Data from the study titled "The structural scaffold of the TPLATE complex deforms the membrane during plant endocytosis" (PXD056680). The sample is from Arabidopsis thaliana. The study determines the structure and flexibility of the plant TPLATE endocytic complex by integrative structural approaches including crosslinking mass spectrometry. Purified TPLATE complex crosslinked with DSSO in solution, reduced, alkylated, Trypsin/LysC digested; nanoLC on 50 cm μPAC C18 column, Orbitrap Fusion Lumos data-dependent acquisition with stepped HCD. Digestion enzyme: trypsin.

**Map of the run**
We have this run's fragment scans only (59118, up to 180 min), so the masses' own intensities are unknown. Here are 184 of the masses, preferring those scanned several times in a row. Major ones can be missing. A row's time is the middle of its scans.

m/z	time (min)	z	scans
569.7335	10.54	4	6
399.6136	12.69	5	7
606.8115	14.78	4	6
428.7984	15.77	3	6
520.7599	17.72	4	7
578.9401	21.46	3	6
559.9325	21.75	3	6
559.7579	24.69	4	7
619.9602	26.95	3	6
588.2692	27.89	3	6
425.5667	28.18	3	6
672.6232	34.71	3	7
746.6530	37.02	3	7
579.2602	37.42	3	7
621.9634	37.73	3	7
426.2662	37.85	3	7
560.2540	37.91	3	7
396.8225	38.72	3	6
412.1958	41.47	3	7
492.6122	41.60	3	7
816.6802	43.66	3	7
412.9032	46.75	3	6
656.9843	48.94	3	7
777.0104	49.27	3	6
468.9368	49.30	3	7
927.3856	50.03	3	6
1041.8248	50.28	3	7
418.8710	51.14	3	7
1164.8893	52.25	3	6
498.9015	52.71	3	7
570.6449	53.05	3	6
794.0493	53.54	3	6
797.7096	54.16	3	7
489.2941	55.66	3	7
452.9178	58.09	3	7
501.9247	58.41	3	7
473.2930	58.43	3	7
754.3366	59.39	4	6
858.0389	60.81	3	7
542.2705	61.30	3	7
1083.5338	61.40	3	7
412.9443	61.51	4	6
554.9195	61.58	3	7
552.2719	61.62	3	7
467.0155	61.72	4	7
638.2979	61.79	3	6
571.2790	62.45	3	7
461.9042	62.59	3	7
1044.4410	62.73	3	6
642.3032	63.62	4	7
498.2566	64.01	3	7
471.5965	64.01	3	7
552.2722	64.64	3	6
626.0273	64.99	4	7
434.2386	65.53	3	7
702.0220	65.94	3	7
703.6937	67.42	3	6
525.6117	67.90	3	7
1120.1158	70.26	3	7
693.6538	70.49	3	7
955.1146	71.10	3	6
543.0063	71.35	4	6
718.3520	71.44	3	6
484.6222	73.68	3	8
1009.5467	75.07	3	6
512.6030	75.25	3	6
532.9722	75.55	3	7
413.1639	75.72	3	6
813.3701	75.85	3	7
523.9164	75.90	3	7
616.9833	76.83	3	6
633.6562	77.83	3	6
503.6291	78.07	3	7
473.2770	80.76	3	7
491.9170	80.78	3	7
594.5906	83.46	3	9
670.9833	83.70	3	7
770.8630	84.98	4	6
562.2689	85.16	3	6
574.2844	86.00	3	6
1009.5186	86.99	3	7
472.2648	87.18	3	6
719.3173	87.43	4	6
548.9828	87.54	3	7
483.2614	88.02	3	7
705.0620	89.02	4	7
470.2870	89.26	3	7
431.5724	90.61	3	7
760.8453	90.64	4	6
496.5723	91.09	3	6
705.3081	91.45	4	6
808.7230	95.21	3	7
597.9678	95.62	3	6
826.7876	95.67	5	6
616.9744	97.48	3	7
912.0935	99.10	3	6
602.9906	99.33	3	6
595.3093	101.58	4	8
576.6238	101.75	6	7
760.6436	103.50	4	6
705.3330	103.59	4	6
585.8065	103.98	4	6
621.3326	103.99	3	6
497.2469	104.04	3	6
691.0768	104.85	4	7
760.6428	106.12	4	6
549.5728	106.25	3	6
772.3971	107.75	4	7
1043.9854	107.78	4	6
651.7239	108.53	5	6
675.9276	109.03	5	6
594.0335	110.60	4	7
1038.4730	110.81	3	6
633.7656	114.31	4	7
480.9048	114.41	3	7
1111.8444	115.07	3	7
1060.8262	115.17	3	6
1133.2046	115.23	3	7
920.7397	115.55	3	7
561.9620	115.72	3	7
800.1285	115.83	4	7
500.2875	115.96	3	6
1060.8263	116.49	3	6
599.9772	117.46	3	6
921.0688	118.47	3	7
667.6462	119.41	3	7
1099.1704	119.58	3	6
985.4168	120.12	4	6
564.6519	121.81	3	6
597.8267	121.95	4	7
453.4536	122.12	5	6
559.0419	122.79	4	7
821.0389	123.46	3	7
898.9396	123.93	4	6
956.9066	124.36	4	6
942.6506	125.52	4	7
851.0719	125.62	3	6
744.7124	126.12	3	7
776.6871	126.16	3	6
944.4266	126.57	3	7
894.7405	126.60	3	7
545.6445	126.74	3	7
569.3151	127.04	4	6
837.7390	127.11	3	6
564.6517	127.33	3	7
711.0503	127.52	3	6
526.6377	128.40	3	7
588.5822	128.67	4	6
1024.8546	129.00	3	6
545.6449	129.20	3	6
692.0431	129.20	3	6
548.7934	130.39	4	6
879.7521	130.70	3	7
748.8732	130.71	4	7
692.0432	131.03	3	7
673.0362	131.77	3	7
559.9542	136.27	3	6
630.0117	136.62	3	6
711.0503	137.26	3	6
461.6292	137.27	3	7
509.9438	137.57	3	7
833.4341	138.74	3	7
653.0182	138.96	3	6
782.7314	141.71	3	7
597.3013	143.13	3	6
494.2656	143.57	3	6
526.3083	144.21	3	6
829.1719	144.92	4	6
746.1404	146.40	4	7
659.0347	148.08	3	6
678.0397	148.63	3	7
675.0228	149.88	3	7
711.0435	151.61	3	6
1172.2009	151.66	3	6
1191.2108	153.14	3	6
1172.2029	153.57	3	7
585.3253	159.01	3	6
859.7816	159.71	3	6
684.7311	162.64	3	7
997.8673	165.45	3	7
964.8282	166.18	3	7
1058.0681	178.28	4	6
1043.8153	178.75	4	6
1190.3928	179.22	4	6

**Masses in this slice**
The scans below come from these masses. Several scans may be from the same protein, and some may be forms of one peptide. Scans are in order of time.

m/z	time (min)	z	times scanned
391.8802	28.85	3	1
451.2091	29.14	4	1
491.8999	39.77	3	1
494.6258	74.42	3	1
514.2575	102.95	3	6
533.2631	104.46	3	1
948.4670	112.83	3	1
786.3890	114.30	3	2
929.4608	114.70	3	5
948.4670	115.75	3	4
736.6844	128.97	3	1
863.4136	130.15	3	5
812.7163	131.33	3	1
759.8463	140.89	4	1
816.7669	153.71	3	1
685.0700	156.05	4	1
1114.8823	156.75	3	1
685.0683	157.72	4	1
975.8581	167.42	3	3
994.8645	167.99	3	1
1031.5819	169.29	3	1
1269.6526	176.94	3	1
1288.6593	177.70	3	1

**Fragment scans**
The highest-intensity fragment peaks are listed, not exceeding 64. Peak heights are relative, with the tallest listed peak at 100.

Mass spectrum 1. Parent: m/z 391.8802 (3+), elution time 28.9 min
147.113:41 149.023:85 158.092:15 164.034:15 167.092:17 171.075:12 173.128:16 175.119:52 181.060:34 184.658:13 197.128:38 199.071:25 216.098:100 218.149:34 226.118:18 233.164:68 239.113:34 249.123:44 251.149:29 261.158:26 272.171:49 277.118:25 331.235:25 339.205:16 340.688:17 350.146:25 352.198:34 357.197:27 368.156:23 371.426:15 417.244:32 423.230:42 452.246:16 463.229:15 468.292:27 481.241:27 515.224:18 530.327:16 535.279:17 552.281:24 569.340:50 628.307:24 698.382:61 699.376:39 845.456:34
Annotated peaks:
  147.113 y(1) +K
  218.149 y(2) +A
  331.235 y(3) +L
  468.292 y(4) +H
  569.340 y(5) +T
  698.382 y(6) +E
  845.456 y(7) +F
  423.230 y(7) 2+
  216.098 b(2) +SQ
  340.688 y(6)-H2O 2+
  199.071 b(2)-NH3
  350.146 internal ETH-H2O
  352.198 internal THL
  368.156 internal ETH
  481.241 internal ETHL
  515.224 internal FETH
Possible identities:
* SQLFETHLAK (0.99)
Source protein: Vacuolar protein sorting-associated protein 51 homolog (VPS51, Q0WQ75)

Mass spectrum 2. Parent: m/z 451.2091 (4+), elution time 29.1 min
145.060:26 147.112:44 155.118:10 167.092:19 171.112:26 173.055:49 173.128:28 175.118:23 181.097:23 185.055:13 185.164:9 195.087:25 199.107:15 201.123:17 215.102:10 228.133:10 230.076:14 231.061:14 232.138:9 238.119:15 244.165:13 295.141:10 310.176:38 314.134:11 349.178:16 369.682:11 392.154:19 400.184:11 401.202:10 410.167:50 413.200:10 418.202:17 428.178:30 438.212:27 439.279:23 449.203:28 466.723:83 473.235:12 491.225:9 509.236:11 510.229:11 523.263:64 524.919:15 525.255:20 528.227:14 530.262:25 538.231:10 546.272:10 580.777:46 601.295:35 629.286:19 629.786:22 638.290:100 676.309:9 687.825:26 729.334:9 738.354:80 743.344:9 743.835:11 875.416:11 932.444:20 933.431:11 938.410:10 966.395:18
Annotated peaks:
  147.112 y(1) +K
  310.176 y(2) +Y
  473.235 y(3) +Y
  530.262 y(4) +G
  601.295 y(5) +A
  738.354 y(6) +H
  369.682 y(6) 2+
  875.416 y(7) +H
  438.212 y(7) 2+
  932.444 y(8) +G
  466.723 y(8) 2+
  523.263 y(9) 2+ +L
  349.178 y(9) 3+
  580.777 y(10) 2+ +D
  638.290 y(11) 2+ +D
  687.825 y(12) 2+ +V
  524.919 y(14) 3+ +PT
  173.055 b(2) +DG
  230.076 b(3) +G
  428.178 b(5) +PT
  629.286 y(11)-H2O 2+
  729.334 y(13)-H2O 2+
  410.167 b(5)-H2O
  509.236 b(6)-H2O
  145.060 a(2)
  400.184 a(5)
  167.092 internal GH-CO
  171.112 internal LG
  173.128 internal TV-CO
  181.097 internal PT-H2O
  195.087 internal GH
  199.107 internal PT
  201.123 internal TV
  215.102 internal VD
  231.061 internal DD
  413.200 internal PTVD
  528.227 internal PTVDD
  525.255 y(14) 3+ iso1
  629.786 y(11)-H2O 2+ iso1
Possible identities:
* DGGPTVDDLGHHAGYYK (0.99)
Source protein: Serine carboxypeptidase-like 49 (SCPL49, P32826)

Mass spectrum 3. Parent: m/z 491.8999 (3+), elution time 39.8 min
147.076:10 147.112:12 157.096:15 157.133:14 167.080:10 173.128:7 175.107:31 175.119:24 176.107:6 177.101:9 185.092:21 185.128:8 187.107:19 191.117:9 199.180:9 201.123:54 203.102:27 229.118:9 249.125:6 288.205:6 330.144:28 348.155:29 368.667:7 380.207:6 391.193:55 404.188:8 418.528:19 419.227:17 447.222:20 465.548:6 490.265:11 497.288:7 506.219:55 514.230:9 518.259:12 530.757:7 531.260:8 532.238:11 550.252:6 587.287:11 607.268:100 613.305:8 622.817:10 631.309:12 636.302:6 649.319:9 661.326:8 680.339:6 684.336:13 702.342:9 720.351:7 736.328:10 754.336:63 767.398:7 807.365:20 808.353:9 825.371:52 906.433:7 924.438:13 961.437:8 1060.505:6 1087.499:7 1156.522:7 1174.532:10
Annotated peaks:
  175.119 y(1) +R
  391.193 y(3) +SE
  506.219 y(4) +D
  607.268 y(5) +T
  754.336 y(6) +F
  825.371 y(7) +A
  924.438 y(8) +V
  1087.499 y(9) +Y
  1174.532 y(10) +S
  636.302 y(11) 2+ +P
  203.102 b(2) +TT
  550.252 b(5) +PSY
  649.319 b(6) +V
  720.351 b(7) +A
  736.328 y(6)-H2O
  368.667 y(6)-H2O 2+
  807.365 y(7)-H2O
  808.353 y(7)-NH3
  404.188 y(7)-H2O 2+
  906.433 y(8)-H2O
  1156.522 y(10)-H2O
  185.092 b(2)-H2O
  532.238 b(5)-H2O
  631.309 b(6)-H2O
  702.342 b(7)-H2O
  175.107 a(2)
  249.125 internal FT
  330.144 internal PSY-H2O
  348.155 internal PSY
  419.227 internal VAFT
  447.222 internal PSYV
  518.259 internal PSYVA
Possible identities:
* TTPSYVAFTDSER (0.99)
Source protein: Heat shock 70 kDa protein 1 (HSP70-1, P22953) (or a close relative)

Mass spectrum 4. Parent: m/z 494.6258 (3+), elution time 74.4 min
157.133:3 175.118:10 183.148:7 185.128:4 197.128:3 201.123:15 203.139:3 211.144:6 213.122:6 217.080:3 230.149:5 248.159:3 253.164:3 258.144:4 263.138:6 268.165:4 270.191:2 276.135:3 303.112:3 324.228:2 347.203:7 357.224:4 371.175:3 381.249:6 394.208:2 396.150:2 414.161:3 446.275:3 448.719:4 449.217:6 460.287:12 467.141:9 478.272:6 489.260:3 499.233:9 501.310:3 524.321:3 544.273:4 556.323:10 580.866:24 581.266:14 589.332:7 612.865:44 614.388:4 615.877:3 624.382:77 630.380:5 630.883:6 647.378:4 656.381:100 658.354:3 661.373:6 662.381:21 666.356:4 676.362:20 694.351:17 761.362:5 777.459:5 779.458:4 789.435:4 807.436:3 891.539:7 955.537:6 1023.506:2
Annotated peaks: none
Possible identities: no reliable match

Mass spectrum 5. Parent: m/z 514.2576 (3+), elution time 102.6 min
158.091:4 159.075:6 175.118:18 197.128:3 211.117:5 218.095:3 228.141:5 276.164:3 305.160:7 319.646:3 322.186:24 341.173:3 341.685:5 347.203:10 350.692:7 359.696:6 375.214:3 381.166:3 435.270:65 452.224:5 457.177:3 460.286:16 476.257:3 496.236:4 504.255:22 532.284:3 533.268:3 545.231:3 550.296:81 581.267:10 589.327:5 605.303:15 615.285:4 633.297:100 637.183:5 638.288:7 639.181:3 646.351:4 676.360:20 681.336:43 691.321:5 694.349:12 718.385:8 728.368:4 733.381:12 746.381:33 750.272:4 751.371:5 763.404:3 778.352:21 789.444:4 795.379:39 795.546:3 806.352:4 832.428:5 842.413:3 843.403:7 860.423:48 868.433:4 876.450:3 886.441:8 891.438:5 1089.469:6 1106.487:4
Annotated peaks:
  175.118 y(1) +R
  322.186 y(2) +F
  435.270 y(3) +L
  550.296 y(4) +D
  681.336 y(5) +M
  341.173 y(5) 2+
  795.379 y(6) +N
  375.214 b(3) +ARF
  504.255 b(4) +E
  633.297 b(5) +E
  746.381 b(6) +L
  860.423 b(7) +N
  496.236 b(8) 2+ +M
  1106.487 b(9) +D
  158.091 y(1)-NH3
  305.160 y(2)-NH3
  532.284 y(4)-H2O
  533.268 y(4)-NH3
  778.352 y(6)-NH3
  891.438 y(7)-NH3
  211.117 b(2)-NH3
  615.285 b(5)-H2O
  728.368 b(6)-H2O
  842.413 b(7)-H2O
  843.403 b(7)-NH3
  1089.469 b(9)-NH3
  545.231 b(9)-NH3 2+
  476.257 a(4)
  605.303 a(5)
  718.385 a(6)
  832.428 a(7)
Possible identities:
* ARFEELNMDLFR (0.99)
Source protein: Heat shock 70 kDa protein 1 (HSP70-1, P22953) (or a close relative)

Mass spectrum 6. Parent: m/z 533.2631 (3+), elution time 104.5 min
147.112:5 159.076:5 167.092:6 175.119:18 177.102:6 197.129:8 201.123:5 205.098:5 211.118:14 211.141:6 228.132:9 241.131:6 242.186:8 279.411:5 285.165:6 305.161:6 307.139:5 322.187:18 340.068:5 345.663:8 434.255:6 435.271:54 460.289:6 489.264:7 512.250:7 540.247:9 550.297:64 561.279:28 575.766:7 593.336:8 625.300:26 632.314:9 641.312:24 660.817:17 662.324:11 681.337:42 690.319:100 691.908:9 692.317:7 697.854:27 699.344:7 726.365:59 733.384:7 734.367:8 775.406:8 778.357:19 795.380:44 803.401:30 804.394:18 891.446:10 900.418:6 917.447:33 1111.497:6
Annotated peaks:
  175.119 y(1) +R
  322.187 y(2) +F
  435.271 y(3) +L
  550.297 y(4) +D
  681.337 y(5) +M
  795.380 y(6) +N
  285.165 b(2) +[Carbamidomethyl]-AR
  561.279 b(4) +FE
  690.319 b(5) +E
  345.663 b(5) 2+
  803.401 b(6) +L
  917.447 b(7) +N
  305.161 y(2)-NH3
  778.357 y(6)-NH3
  900.418 b(7)-NH3
  662.324 a(5)
  775.406 a(6)
  228.132 internal LN
Possible identities:
* [Carbamidomethyl]-ARFEELNMDLFR (0.35)
* ARFE[Carbamidomethyl]ELNMDLFR (0.30)
The doubt is over which residue is modified.
Source protein: Heat shock 70 kDa protein 1 (HSP70-1, P22953) (or a close relative), if the peptide is right

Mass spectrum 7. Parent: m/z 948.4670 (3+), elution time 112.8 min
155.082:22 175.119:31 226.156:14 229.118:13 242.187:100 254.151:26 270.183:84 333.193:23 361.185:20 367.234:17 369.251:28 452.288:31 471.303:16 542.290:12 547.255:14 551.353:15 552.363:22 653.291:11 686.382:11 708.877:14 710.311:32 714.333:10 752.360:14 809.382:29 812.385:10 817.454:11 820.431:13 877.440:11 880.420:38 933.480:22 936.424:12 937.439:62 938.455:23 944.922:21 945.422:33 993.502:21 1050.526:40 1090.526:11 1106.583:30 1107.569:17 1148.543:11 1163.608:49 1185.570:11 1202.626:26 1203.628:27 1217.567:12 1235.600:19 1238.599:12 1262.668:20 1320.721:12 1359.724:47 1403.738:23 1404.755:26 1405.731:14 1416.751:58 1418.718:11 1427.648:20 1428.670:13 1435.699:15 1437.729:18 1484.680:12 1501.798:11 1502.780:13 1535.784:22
Annotated peaks:
  175.119 y(1) +R
  361.185 y(3) +GE
  547.255 y(4) +E[Carbamidomethyl]
  710.311 y(5) +Y
  809.382 y(6) +V
  937.439 y(7) +Q
  1050.526 y(8) +I
  1163.608 y(9) +L
  1262.668 y(10) +V
  1416.751 y(12) +PG
  708.877 y(12) 2+
  820.431 b(7)
  1427.648 b(12)
  714.333 b(12) 2+
  254.151 internal PGV
  270.183 internal GVL
  367.234 internal PGVL
Possible identities:
* KEQVFSTYSDNQPGVLIQVYE[Carbamidomethyl]GER (0.35)
Source protein: Heat shock 70 kDa protein 1 (HSP70-1, P22953) (or a close relative), if the peptide is right

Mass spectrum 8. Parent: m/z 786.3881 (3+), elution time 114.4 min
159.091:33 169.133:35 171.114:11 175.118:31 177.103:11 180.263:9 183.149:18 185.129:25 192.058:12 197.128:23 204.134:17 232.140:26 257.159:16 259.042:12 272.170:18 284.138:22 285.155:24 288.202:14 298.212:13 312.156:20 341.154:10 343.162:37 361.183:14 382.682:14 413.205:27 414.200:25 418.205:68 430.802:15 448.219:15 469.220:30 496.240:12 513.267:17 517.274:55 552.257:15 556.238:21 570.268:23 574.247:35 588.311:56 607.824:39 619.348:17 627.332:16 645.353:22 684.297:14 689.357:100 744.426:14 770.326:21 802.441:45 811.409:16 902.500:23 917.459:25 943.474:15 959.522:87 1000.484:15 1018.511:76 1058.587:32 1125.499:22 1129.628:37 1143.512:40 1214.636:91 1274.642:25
Annotated peaks:
  175.118 y(1) +R
  232.140 y(2) +G
  361.183 y(3) +E
  418.205 y(4) +G
  517.274 y(5) +V
  588.311 y(6) +A
  689.357 y(7) +T
  802.441 y(8) +L
  917.459 y(9) +D
  1018.511 y(10) +T
  1214.636 y(12) +PV
  607.824 y(12) 2+
  574.247 b(7)
  1143.512 b(12)
  556.238 b(7)-H2O
  1125.499 b(12)-H2O
  169.133 internal PV-CO
  171.114 internal AV
  197.128 internal PV
  284.138 internal PW
  343.162 internal VGEG
  413.205 internal PVTD
  469.220 internal PWGQ
  570.268 internal PWGQT
  627.332 internal PVTDLT
  159.091 imm(W)
Possible identities:
* AAGGSETPWGQTPVTDLTAVGEGR (0.99)
Source protein: Protein STABILIZED1 (STA1, Q9ZT71)

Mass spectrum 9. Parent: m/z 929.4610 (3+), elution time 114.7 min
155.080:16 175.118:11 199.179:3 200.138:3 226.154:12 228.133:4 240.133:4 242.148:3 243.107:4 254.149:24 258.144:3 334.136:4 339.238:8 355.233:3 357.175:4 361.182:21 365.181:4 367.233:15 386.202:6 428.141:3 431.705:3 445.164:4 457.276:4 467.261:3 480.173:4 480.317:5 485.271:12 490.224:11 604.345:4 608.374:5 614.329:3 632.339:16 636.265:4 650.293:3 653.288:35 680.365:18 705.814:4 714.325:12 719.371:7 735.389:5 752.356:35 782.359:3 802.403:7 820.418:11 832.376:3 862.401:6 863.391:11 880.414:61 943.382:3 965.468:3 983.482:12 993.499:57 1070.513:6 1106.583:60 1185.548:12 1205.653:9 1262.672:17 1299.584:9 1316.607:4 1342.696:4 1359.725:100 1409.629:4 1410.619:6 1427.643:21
Annotated peaks:
  175.118 y(1) +R
  361.182 y(3) +GE
  490.224 y(4) +E
  653.288 y(5) +Y
  752.356 y(6) +V
  880.414 y(7) +Q
  993.499 y(8) +I
  1106.583 y(9) +L
  1205.653 y(10) +V
  1262.672 y(11) +G
  1359.725 y(12) +P
  680.365 y(12) 2+
  258.144 b(2) +KE
  386.202 b(3) +Q
  485.271 b(4) +V
  632.339 b(5) +F
  719.371 b(6) +S
  820.418 b(7) +T
  983.482 b(8) +Y
  1070.513 b(9) +S
  1185.548 b(10) +D
  1299.584 b(11) +N
  650.293 b(11) 2+
  1427.643 b(12) +Q
  714.325 b(12) 2+
  636.265 y(5)-NH3
  862.401 y(7)-H2O
  863.391 y(7)-NH3
  431.705 y(7)-H2O 2+
  1342.696 y(12)-NH3
  735.389 y(13)-H2O 2+
  240.133 b(2)-H2O
  467.261 b(4)-H2O
  614.329 b(5)-H2O
  802.403 b(7)-H2O
  965.468 b(8)-H2O
  1409.629 b(12)-H2O
  1410.619 b(12)-NH3
  705.814 b(12)-NH3 2+
  782.359 b(14)-H2O 2+
  832.376 b(15)-NH3 2+
  457.276 a(4)
  604.345 a(5)
  155.080 internal PG
  200.138 internal QV-CO
  228.133 internal QV
  242.148 internal IQ
  243.107 internal NQ
  254.149 internal PGV
  355.233 internal LIQ
  357.175 internal EQV
  367.233 internal PGVL
  445.164 internal SDNQ
  480.173 internal YSDN
  480.317 internal PGVLI
  608.374 internal PGVLIQ
Possible identities:
* KEQVFSTYSDNQPGVLIQVYEGER (0.99)
Source protein: Heat shock 70 kDa protein 1 (HSP70-1, P22953) (or a close relative)

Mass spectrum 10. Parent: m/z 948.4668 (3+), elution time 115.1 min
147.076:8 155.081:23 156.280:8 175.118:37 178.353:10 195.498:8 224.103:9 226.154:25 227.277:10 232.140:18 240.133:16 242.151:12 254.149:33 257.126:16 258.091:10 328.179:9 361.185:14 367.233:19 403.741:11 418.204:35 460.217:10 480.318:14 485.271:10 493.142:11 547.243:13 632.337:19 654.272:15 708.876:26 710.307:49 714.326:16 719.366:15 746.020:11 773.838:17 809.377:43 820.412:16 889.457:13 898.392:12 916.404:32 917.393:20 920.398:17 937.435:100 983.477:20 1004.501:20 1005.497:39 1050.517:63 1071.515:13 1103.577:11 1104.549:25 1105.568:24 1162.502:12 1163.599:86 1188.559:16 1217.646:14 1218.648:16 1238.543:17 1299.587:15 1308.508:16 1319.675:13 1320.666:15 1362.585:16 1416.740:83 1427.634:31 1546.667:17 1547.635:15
Relative to scan 9, this peptide measures about 57.02 Da heavier. Recurring here: scan 9's b(5), b(6), b(7), b(8), b(11), b(12), b(12) 2+ and y(1). Shifted by that mass: scan 9's y(3) to 418.204, y(4) to 547.243, y(5) to 710.307, y(6) to 809.377, y(7) to 937.435.
Annotated peaks:
  175.118 y(1) +R
  361.185 y(2) +E[Carbamidomethyl]
  418.204 y(3) +G
  547.243 y(4) +E
  710.307 y(5) +Y
  809.377 y(6) +V
  937.435 y(7) +Q
  1050.517 y(8) +I
  1163.599 y(9) +L
  1319.675 y(11) +GV
  1416.740 y(12) +P
  708.876 y(12) 2+
  485.271 b(4)
  632.337 b(5) +F
  719.366 b(6) +S
  820.412 b(7) +T
  983.477 b(8) +Y
  1299.587 b(11) +SDN
  1427.634 b(12) +Q
  714.326 b(12) 2+
  920.398 y(7)-NH3
  460.217 y(7)-H2O 2+
  240.133 b(2)-H2O
  155.081 internal PG
  242.151 internal IQ
  254.149 internal PGV
  367.233 internal PGVL
  480.318 internal PGVLI
Possible identities:
* KEQVFSTYSDNQPGVLIQVYEGE[Carbamidomethyl]R (0.65)
* KEQVFSTYSDNQPGVLIQVYE[Carbamidomethyl]GER (0.10)
The doubt is over which residue is modified.
Source protein: Heat shock 70 kDa protein 1 (HSP70-1, P22953) (or a close relative), if the peptide is right

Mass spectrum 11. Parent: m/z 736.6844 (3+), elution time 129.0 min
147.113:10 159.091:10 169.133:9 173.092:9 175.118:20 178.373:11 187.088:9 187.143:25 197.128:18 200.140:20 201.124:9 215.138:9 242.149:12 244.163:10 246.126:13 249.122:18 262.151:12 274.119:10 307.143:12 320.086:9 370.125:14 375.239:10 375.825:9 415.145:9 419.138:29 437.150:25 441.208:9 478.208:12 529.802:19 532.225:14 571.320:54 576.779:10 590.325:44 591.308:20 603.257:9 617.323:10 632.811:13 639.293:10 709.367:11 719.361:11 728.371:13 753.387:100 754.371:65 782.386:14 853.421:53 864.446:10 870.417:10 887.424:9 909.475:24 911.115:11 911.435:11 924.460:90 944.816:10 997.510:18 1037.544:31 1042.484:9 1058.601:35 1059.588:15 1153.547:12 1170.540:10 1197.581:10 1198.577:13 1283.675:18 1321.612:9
Annotated peaks: none
Possible identities: no confident match

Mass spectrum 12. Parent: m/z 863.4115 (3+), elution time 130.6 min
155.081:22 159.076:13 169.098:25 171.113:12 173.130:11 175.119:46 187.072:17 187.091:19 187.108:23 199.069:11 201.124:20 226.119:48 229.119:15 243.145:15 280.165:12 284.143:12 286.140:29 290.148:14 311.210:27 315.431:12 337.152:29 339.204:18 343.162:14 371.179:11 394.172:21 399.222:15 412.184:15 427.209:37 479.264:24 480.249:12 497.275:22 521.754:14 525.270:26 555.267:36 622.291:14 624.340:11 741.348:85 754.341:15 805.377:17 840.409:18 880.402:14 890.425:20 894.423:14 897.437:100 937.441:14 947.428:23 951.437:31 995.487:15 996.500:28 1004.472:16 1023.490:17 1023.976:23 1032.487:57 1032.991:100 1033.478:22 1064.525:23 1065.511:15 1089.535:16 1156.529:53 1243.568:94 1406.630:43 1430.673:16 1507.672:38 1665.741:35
Annotated peaks:
  175.119 y(1) +R
  290.148 y(2) +D
  427.209 y(3) +H
  555.267 y(4) +Q
  741.348 y(5) +W
  371.179 y(5) 2+
  840.409 y(6) +V
  897.437 y(7) +G
  996.500 y(8) +V
  1156.529 y(9) +C[Carbamidomethyl]
  1243.568 y(10) +S
  622.291 y(10) 2+
  1406.630 y(11) +Y
  1507.672 y(12) +T
  754.341 y(12) 2+
  1665.741 y(14) +GT
  947.428 y(16) 2+ +DL
  1032.487 y(18) 2+ +GI
  187.072 b(2) +GE
  412.184 b(5) +GPA
  525.270 b(6) +I
  880.402 y(7)-NH3
  1023.490 y(18)-H2O 2+
  1023.976 y(18)-NH3 2+
  394.172 b(5)-H2O
  159.076 a(2)
  497.275 a(6)
  155.081 internal GP
  169.098 internal PA
  171.113 internal IG
  201.124 internal ID-CO
  226.119 internal GPA
  229.119 internal ID
  286.140 internal GID
  339.204 internal GPAI
  399.222 internal IGID
  1032.991 y(18) 2+ iso1
Possible identities:
* GEGPAIGIDLGTTYSC[Carbamidomethyl]VGVWQHDR (0.99)
Source protein: Heat shock 70 kDa protein 1 (HSP70-1, P22953) (or a close relative)

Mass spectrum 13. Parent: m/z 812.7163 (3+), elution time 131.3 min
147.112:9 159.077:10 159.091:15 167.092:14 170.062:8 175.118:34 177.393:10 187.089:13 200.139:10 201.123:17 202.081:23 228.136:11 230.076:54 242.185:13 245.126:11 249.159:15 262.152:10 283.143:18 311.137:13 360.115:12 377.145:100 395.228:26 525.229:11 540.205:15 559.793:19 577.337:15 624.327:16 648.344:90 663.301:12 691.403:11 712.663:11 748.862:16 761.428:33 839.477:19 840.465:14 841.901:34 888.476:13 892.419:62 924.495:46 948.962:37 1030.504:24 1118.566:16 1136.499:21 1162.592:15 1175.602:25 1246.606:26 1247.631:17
Annotated peaks:
  175.118 y(1) +R
  262.152 y(2) +S
  648.344 y(6)
  761.428 y(7) +I
  924.495 y(8) +Y
  1118.566 y(9) +H[Carbamidomethyl]
  559.793 y(9) 2+
  1175.602 y(10) +G
  748.862 y(13) 2+ +SYA
  841.901 y(15) 2+ +GE
  892.419 y(16) 2+ +T
  948.962 y(17) 2+ +I
  1030.504 y(18) 2+ +Y
  230.076 b(2) +ND
  377.145 b(3) +F
  540.205 b(4) +Y
  245.126 y(2)-NH3
  360.115 b(3)-NH3
  202.081 a(2)
  159.077 internal TG
  283.143 internal FY-CO
  311.137 internal FY
Possible identities:
* NDFYITGESYAGH[Carbamidomethyl]YIPAFASR (0.85)
Source protein: Serine carboxypeptidase-like 49 (SCPL49, P32826)

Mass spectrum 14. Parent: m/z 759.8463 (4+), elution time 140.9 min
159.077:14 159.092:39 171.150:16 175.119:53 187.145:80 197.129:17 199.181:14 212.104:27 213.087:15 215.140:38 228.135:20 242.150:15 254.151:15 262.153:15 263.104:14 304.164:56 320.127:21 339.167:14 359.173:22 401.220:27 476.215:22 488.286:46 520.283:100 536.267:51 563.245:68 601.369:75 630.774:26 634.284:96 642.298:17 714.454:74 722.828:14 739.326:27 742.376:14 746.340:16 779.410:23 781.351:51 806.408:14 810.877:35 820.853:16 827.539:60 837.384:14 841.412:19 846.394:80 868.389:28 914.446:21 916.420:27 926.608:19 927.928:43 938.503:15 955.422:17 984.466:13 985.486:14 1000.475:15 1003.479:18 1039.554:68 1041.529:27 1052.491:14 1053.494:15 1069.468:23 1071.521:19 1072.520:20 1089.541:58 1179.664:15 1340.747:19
Annotated peaks:
  175.119 y(1) +R
  304.164 y(2) +E
  476.215 y(4) +GD
  563.245 y(5) +S
  634.284 y(6) +A
  781.351 y(7) +F
  868.389 y(8) +S
  955.422 y(9) +S
  1069.468 y(10) +N
  215.140 b(2) +TI
  401.220 b(3) +W
  746.340 b(12) 2+
  810.877 b(13) 2+ +E
  846.394 b(14) 2+ +A
  927.928 b(15) 2+ +Y
  984.466 b(16) 2+ +L
  197.129 b(2)-H2O
  1041.529 b(9)-H2O
  837.384 b(14)-H2O 2+
  187.145 a(2)
  159.077 internal AS
  228.135 internal LN
  159.092 imm(W)
Possible identities:
* TIWVGDLHHWMDEAYLNSSFASGDER (0.99)
Source protein: RRM domain-containing protein (C24_LOCUS3754, A0A5S9WMQ0)

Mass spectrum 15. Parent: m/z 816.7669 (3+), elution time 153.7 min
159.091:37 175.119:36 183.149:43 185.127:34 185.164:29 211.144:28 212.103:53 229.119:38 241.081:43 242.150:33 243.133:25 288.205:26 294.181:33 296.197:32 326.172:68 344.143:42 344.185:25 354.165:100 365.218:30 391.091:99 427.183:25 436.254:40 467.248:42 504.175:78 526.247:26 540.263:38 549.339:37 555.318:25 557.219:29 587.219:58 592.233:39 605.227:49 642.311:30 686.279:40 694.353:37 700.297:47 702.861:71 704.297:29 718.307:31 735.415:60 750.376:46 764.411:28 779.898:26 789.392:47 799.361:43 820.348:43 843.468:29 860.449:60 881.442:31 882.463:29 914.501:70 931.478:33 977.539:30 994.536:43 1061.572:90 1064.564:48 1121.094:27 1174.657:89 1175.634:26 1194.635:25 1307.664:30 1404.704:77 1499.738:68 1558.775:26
Annotated peaks:
  294.181 y(2) +FK
  365.218 y(3) +A
  436.254 y(4) +A
  549.339 y(5) +L
  735.415 y(6) +W
  977.539 y(8) +EI
  1307.664 y(11) +NSE
  1404.704 y(12) +P
  702.861 y(12) 2+
  185.127 b(2) +AI
  555.318 b(5) +LQE
  860.449 b(8) +AYA
  931.478 b(9) +A
  694.353 y(12)-NH3 2+
  557.219 internal PNSEE
  159.091 imm(W)
Possible identities:
* AILQEAYAAIPNSEEIWLAAFK (0.99)
Source protein: Protein STABILIZED1 (STA1, Q9ZT71)

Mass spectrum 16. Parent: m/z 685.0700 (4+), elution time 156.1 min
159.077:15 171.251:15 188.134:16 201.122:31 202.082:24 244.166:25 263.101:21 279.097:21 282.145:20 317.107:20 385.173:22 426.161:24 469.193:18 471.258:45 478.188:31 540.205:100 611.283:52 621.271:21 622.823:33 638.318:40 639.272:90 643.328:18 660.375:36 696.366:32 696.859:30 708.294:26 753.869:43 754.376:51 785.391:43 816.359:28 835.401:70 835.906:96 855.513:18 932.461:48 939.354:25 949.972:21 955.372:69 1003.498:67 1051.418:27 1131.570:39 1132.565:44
Annotated peaks:
  244.166 y(2) +PK
  638.318 y(5) +AEH[Carbamidomethyl]
  785.391 y(6) +F
  932.461 y(7) +F
  1003.498 y(8) +A
  622.823 y(10) 2+ +LQ
  753.869 y(12) 2+ +DF
  835.401 y(13) 2+ +Y
  540.205 b(5)
  639.272 b(6) +V
  955.372 b(9) +SND
  478.188 b(9) 2+
  708.294 b(7)-H2O
  1051.418 b(10)-NH3
  159.077 internal TG
  202.082 internal SN
  263.101 internal DF
  279.097 internal YD
  317.107 internal SND
  754.376 y(12) 2+ iso1
  835.906 y(13) 2+ iso1
Possible identities:
* HDETGVSNDLYDFLQAFFAEH[Carbamidomethyl]PK (0.60)
* HDETGVSNDLYDFLQAFFAE[Carbamidomethyl]HPK (0.15)
The doubt is over which residue is modified.
Source protein: Serine carboxypeptidase-like 49 (SCPL49, P32826), if the peptide is right

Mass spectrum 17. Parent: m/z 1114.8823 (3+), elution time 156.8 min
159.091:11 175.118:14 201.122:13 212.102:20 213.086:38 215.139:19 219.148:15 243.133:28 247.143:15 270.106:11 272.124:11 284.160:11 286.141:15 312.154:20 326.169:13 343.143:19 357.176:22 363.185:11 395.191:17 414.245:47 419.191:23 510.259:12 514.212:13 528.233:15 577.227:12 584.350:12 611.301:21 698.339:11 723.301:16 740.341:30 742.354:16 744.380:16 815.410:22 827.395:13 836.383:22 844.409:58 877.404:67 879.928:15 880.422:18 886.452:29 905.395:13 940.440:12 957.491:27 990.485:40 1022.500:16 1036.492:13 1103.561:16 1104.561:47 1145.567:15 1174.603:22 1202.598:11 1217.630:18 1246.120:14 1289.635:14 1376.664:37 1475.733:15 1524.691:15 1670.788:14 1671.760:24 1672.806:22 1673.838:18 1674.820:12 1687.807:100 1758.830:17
Annotated peaks:
  363.185 y(3) +SEK
  510.259 y(4) +F
  611.301 y(5) +T
  740.341 y(6) +E
  877.404 y(7) +H
  990.485 y(8) +L
  1103.561 y(9) +L
  1174.603 y(10) +A
  1289.635 y(11) +D
  1376.664 y(12) +S
  1475.733 y(13) +V
  1687.807 y(15) +PD
  844.409 y(15) 2+
  1758.830 y(16) +A
  879.928 y(16) 2+
  1022.500 y(19) 2+ +GDL
  1145.567 y(21) 2+ +FV
  243.133 b(2) +LE
  357.176 b(3) +N
  528.233 b(5) +NG
  940.440 b(9)
  1670.788 y(15)-NH3
  723.301 b(7)-NH3
  836.383 b(8)-NH3
  1036.492 b(10)-NH3
  215.139 a(2)
  201.122 internal LS
  213.086 internal PD
  219.148 internal FV-CO
  247.143 internal FV
  270.106 internal GPD
  272.124 internal VGD
  286.141 internal GDL
  312.154 internal PDV
  326.169 internal PDL
  419.191 internal FVGD
  514.212 internal PDVSD
  880.422 y(16) 2+ iso1
Possible identities:
* LENNGPDLSIFVGDLAPDVSDALLHETFSEK (0.99)
Source protein: RRM domain-containing protein (C24_LOCUS3754, A0A5S9WMQ0)

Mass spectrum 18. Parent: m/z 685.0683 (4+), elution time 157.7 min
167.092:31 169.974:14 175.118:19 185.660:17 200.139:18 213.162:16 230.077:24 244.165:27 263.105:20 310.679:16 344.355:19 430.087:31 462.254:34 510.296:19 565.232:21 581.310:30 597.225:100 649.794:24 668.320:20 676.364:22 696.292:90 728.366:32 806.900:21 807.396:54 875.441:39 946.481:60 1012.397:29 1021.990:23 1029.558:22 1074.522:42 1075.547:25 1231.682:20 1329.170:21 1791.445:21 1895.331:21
Annotated peaks:
  244.165 y(2) +PK
  581.310 y(5) +AEH
  728.366 y(6) +F
  875.441 y(7) +F
  946.481 y(8) +A
  1074.522 y(9) +Q
  806.900 y(13) 2+
  597.225 b(5)
  696.292 b(6) +V
  1012.397 b(9) +SND
  167.092 a(1)
  230.077 internal ND
Possible identities:
* [Carbamidomethyl]-HDETGVSNDLYDFLQAFFAEHPK (0.25)
* H[Carbamidomethyl]DETGVSNDLYDFLQAFFAEHPK (0.10)
The doubt is over which residue is modified.
Source protein: Serine carboxypeptidase-like 49 (SCPL49, P32826), if the peptide is right

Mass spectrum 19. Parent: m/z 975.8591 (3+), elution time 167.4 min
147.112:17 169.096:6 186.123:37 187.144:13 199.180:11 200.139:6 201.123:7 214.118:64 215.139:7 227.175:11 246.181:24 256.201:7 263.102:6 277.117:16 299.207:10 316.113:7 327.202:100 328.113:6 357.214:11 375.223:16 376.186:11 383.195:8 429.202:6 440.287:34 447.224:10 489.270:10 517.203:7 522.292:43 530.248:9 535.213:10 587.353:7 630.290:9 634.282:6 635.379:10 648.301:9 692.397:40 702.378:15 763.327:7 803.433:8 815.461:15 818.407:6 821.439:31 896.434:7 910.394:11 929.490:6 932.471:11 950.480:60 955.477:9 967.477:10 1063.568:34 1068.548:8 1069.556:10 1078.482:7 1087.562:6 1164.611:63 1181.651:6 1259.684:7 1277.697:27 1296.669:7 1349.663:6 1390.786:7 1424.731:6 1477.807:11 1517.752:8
Annotated peaks:
  147.112 y(1) +K
  246.181 y(2) +V
  375.223 y(3) +E
  522.292 y(4) +F
  635.379 y(5) +I
  692.397 y(6) +G
  821.439 y(7) +E
  950.480 y(8) +E
  1063.568 y(9) +I
  1164.611 y(10) +T
  1277.697 y(11) +L
  1390.786 y(12) +L
  1477.807 y(13) +S
  214.118 b(2) +NV
  327.202 b(3) +L
  440.287 b(4) +I
  587.353 b(5) +F
  702.378 b(6) +D
  815.461 b(7) +L
  1349.663 b(13)
  357.214 y(3)-H2O
  803.433 y(7)-H2O
  932.471 y(8)-H2O
  1259.684 y(11)-H2O
  1069.556 b(11)-H2O
  1517.752 b(15)-H2O
  186.123 a(2)
  299.207 a(3)
  187.144 internal LT-CO
  199.180 internal LI-CO
  201.123 internal SL
  215.139 internal LT
  227.175 internal LI
  263.102 internal FD
  277.117 internal FE
  316.113 internal EEG
  376.186 internal IFD
  447.224 internal EGIF
  489.270 internal LIFD
Possible identities:
* NVLIFDLGGGTFDVSLLTIEEGIFEVK (0.99)
Source protein: Heat shock 70 kDa protein 1 (HSP70-1, P22953) (or a close relative)

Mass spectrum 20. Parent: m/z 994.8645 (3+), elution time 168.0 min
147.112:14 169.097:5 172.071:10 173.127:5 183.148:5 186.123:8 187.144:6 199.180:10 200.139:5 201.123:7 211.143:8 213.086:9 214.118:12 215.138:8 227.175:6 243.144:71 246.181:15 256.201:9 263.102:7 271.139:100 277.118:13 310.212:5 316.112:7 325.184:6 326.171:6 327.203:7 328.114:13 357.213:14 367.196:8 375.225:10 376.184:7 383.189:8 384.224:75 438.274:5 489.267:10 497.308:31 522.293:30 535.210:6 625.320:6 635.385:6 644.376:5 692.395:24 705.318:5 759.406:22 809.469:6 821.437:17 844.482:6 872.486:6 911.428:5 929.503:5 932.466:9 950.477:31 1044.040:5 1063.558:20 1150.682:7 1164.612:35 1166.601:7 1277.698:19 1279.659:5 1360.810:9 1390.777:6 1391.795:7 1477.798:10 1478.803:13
Against scan 19, this peptide measures about 57.02 Da heavier. Shared peaks include that scan's y(6), y(7), y(8), y(9), y(10), y(11), y(12) and y(13). Moved by the same mass: scan 19's b(2) to 271.139, b(3) to 384.224, b(4) to 497.308, b(5) to 644.376, b(6) to 759.406.
Annotated peaks:
  147.112 y(1) +K
  246.181 y(2) +V
  375.225 y(3) +E
  522.293 y(4) +F
  692.395 y(6) +GI
  821.437 y(7) +E
  950.477 y(8) +E
  1063.558 y(9) +I
  1164.612 y(10) +T
  1277.698 y(11) +L
  1390.777 y(12) +L
  1477.798 y(13) +S
  172.071 b(1) +[Carbamidomethyl]-N
  271.139 b(2) +V
  384.224 b(3) +L
  497.308 b(4) +I
  644.376 b(5) +F
  759.406 b(6) +D
  872.486 b(7) +L
  929.503 b(8) +G
  357.213 y(3)-H2O
  932.466 y(8)-H2O
  367.196 b(3)-NH3
  243.144 a(2)
  173.127 internal SL-CO
  187.144 internal LT-CO
  199.180 internal LI-CO
  201.123 internal SL
  215.138 internal LT
  227.175 internal LI
  263.102 internal FD
  277.118 internal FE
  316.112 internal EEG
  376.184 internal IFD
  489.267 internal LIFD
  1478.803 y(13) iso1
Possible identities:
* [Carbamidomethyl]-NVLIFDLGGGTFDVSLLTIEEGIFEVK (0.90)
Source protein: Heat shock 70 kDa protein 1 (HSP70-1, P22953) (or a close relative)

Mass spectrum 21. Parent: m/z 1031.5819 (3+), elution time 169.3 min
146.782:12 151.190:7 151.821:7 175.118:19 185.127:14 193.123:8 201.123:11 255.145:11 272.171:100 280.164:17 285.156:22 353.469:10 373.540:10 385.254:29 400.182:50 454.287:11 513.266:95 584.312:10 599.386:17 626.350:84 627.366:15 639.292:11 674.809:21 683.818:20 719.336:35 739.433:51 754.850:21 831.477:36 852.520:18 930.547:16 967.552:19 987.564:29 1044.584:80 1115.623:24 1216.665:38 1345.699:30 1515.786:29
Annotated peaks:
  175.118 y(1) +R
  272.171 y(2) +P
  385.254 y(3) +I
  599.386 y(5) +TL
  831.477 y(7) +MT
  930.547 y(8) +V
  987.564 y(9) +G
  1044.584 y(10) +G
  1115.623 y(11) +A
  1216.665 y(12) +T
  1345.699 y(13) +E
  285.156 b(2) +[Carbamidomethyl]-VQ
  400.182 b(3) +D
  513.266 b(4) +L
  626.350 b(5) +L
  739.433 b(6) +L
  852.520 b(7) +L
  967.552 b(8) +D
  255.145 y(2)-NH3
  201.123 internal VT
Possible identities:
* [Carbamidomethyl]-VQDLLLLDVTPLSLGLETAGGVMTTLIPR (0.75)
Source protein: Heat shock 70 kDa protein 1 (HSP70-1, P22953), if the peptide is right

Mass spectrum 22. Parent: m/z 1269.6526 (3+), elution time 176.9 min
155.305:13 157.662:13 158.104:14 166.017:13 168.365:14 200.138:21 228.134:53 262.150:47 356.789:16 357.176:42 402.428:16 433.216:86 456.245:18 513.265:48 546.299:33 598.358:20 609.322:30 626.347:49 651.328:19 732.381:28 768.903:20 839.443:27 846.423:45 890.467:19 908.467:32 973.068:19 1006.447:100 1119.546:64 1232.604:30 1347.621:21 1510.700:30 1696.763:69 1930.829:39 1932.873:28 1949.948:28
Annotated peaks:
  262.150 y(2) +SR
  433.216 y(4) +GN
  546.299 y(5) +L
  732.381 y(6) +W
  846.423 y(7) +N
  1006.447 y(8) +C[Carbamidomethyl]
  1119.546 y(9) +I
  1232.604 y(10) +L
  1347.621 y(11) +D
  1510.700 y(12) +Y
  1696.763 y(14) +GE
  228.134 b(2) +NL
  357.176 b(3) +E
  456.245 b(4) +V
  513.265 b(5) +G
  626.347 b(6) +I
  609.322 b(6)-NH3
  200.138 a(2)
  598.358 a(6)
Possible identities:
* NLEVGIPTLLEDGISLLVYAGEYDLIC[Carbamidomethyl]NWLGNSR (0.90)
Source protein: Serine carboxypeptidase-like 49 (SCPL49, P32826)

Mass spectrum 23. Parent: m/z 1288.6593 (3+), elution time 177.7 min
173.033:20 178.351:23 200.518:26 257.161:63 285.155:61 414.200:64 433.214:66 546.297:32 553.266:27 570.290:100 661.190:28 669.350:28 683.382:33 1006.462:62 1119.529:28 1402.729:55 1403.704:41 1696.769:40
Annotated peaks:
  433.214 y(4)
  546.297 y(5) +L
  1006.462 y(8) +C[Carbamidomethyl]NW
  1119.529 y(9) +I
  1696.769 y(14)
  285.155 b(2) +[Carbamidomethyl]-NL
  414.200 b(3) +E
  570.290 b(5) +VG
  683.382 b(6) +I
  553.266 b(5)-NH3
  257.161 a(2)
Possible identities:
* [Carbamidomethyl]-NLEVGIPTLLEDGISLLVYAGEYDLIC[Carbamidomethyl]NWLGNSR (0.40)
Source protein: Serine carboxypeptidase-like 49 (SCPL49, P32826), if the peptide is right

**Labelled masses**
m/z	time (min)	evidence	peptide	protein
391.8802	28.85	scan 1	SQLFETHLAK	VPS51
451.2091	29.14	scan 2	DGGPTVDDLGHHAGYYK	SCPL49
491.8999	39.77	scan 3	TTPSYVAFTDSER	HSP70-1 (or a close relative)
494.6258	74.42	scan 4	not assigned	-
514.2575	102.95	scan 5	ARFEELNMDLFR	HSP70-1 (or a close relative)
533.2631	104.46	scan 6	[Carbamidomethyl]-ARFEELNMDLFR (only a guess)	HSP70-1 (or a close relative), if the peptide is right
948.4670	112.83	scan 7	KEQVFSTYSDNQPGVLIQVYE[Carbamidomethyl]GER (only a guess)	HSP70-1 (or a close relative), if the peptide is right
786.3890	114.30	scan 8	AAGGSETPWGQTPVTDLTAVGEGR	STA1
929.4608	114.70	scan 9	KEQVFSTYSDNQPGVLIQVYEGER	HSP70-1 (or a close relative)
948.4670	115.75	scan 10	KEQVFSTYSDNQPGVLIQVYEGE[Carbamidomethyl]R (uncertain)	HSP70-1 (or a close relative), if the peptide is right
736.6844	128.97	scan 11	not assigned	-
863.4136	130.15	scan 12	GEGPAIGIDLGTTYSC[Carbamidomethyl]VGVWQHDR	HSP70-1 (or a close relative)
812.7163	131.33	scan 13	NDFYITGESYAGH[Carbamidomethyl]YIPAFASR	SCPL49
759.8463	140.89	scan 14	TIWVGDLHHWMDEAYLNSSFASGDER	RRM domain-containing protein (A0A5S9WMQ0)
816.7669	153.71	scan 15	AILQEAYAAIPNSEEIWLAAFK	STA1
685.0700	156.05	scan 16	HDETGVSNDLYDFLQAFFAEH[Carbamidomethyl]PK (uncertain)	SCPL49, if the peptide is right
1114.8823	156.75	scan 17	LENNGPDLSIFVGDLAPDVSDALLHETFSEK	RRM domain-containing protein (A0A5S9WMQ0)
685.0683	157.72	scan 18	[Carbamidomethyl]-HDETGVSNDLYDFLQAFFAEHPK (only a guess)	SCPL49, if the peptide is right
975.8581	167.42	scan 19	NVLIFDLGGGTFDVSLLTIEEGIFEVK	HSP70-1 (or a close relative)
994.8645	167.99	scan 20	[Carbamidomethyl]-NVLIFDLGGGTFDVSLLTIEEGIFEVK	HSP70-1 (or a close relative)
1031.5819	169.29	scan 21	[Carbamidomethyl]-VQDLLLLDVTPLSLGLETAGGVMTTLIPR (uncertain)	HSP70-1, if the peptide is right
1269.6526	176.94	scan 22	NLEVGIPTLLEDGISLLVYAGEYDLIC[Carbamidomethyl]NWLGNSR	SCPL49
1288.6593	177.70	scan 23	[Carbamidomethyl]-NLEVGIPTLLEDGISLLVYAGEYDLIC[Carbamidomethyl]NWLGNSR (only a guess)	SCPL49, if the peptide is right

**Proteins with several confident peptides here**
- Scans 2, 13 and 22: 3 peptides of Serine carboxypeptidase-like 49 (SCPL49, P32826). These scans cover residues 89-105, 221-241 and 394-427 of its 516 residues. Scans 16, 18 and 23 may belong here too.
- Scans 3, 5, 9, 12, 19 and 20: 5 peptides of Heat shock 70 kDa protein 1 (HSP70-1, P22953). These scans cover residues 5-28, 40-52, 200-226, 306-317 and 430-453 of its 651 residues. Each could also come from a close relative. Scans 6, 7, 10 and 21 may belong here too.
- Scans 8 and 15: 2 peptides of Protein STABILIZED1 (STA1, Q9ZT71). These scans cover residues 302-325 and 714-735 of its 1029 residues.
- Scans 14 and 17: 2 peptides of RRM domain-containing protein (C24_LOCUS3754, A0A5S9WMQ0). These scans cover residues 102-127 and 235-265 of its 479 residues.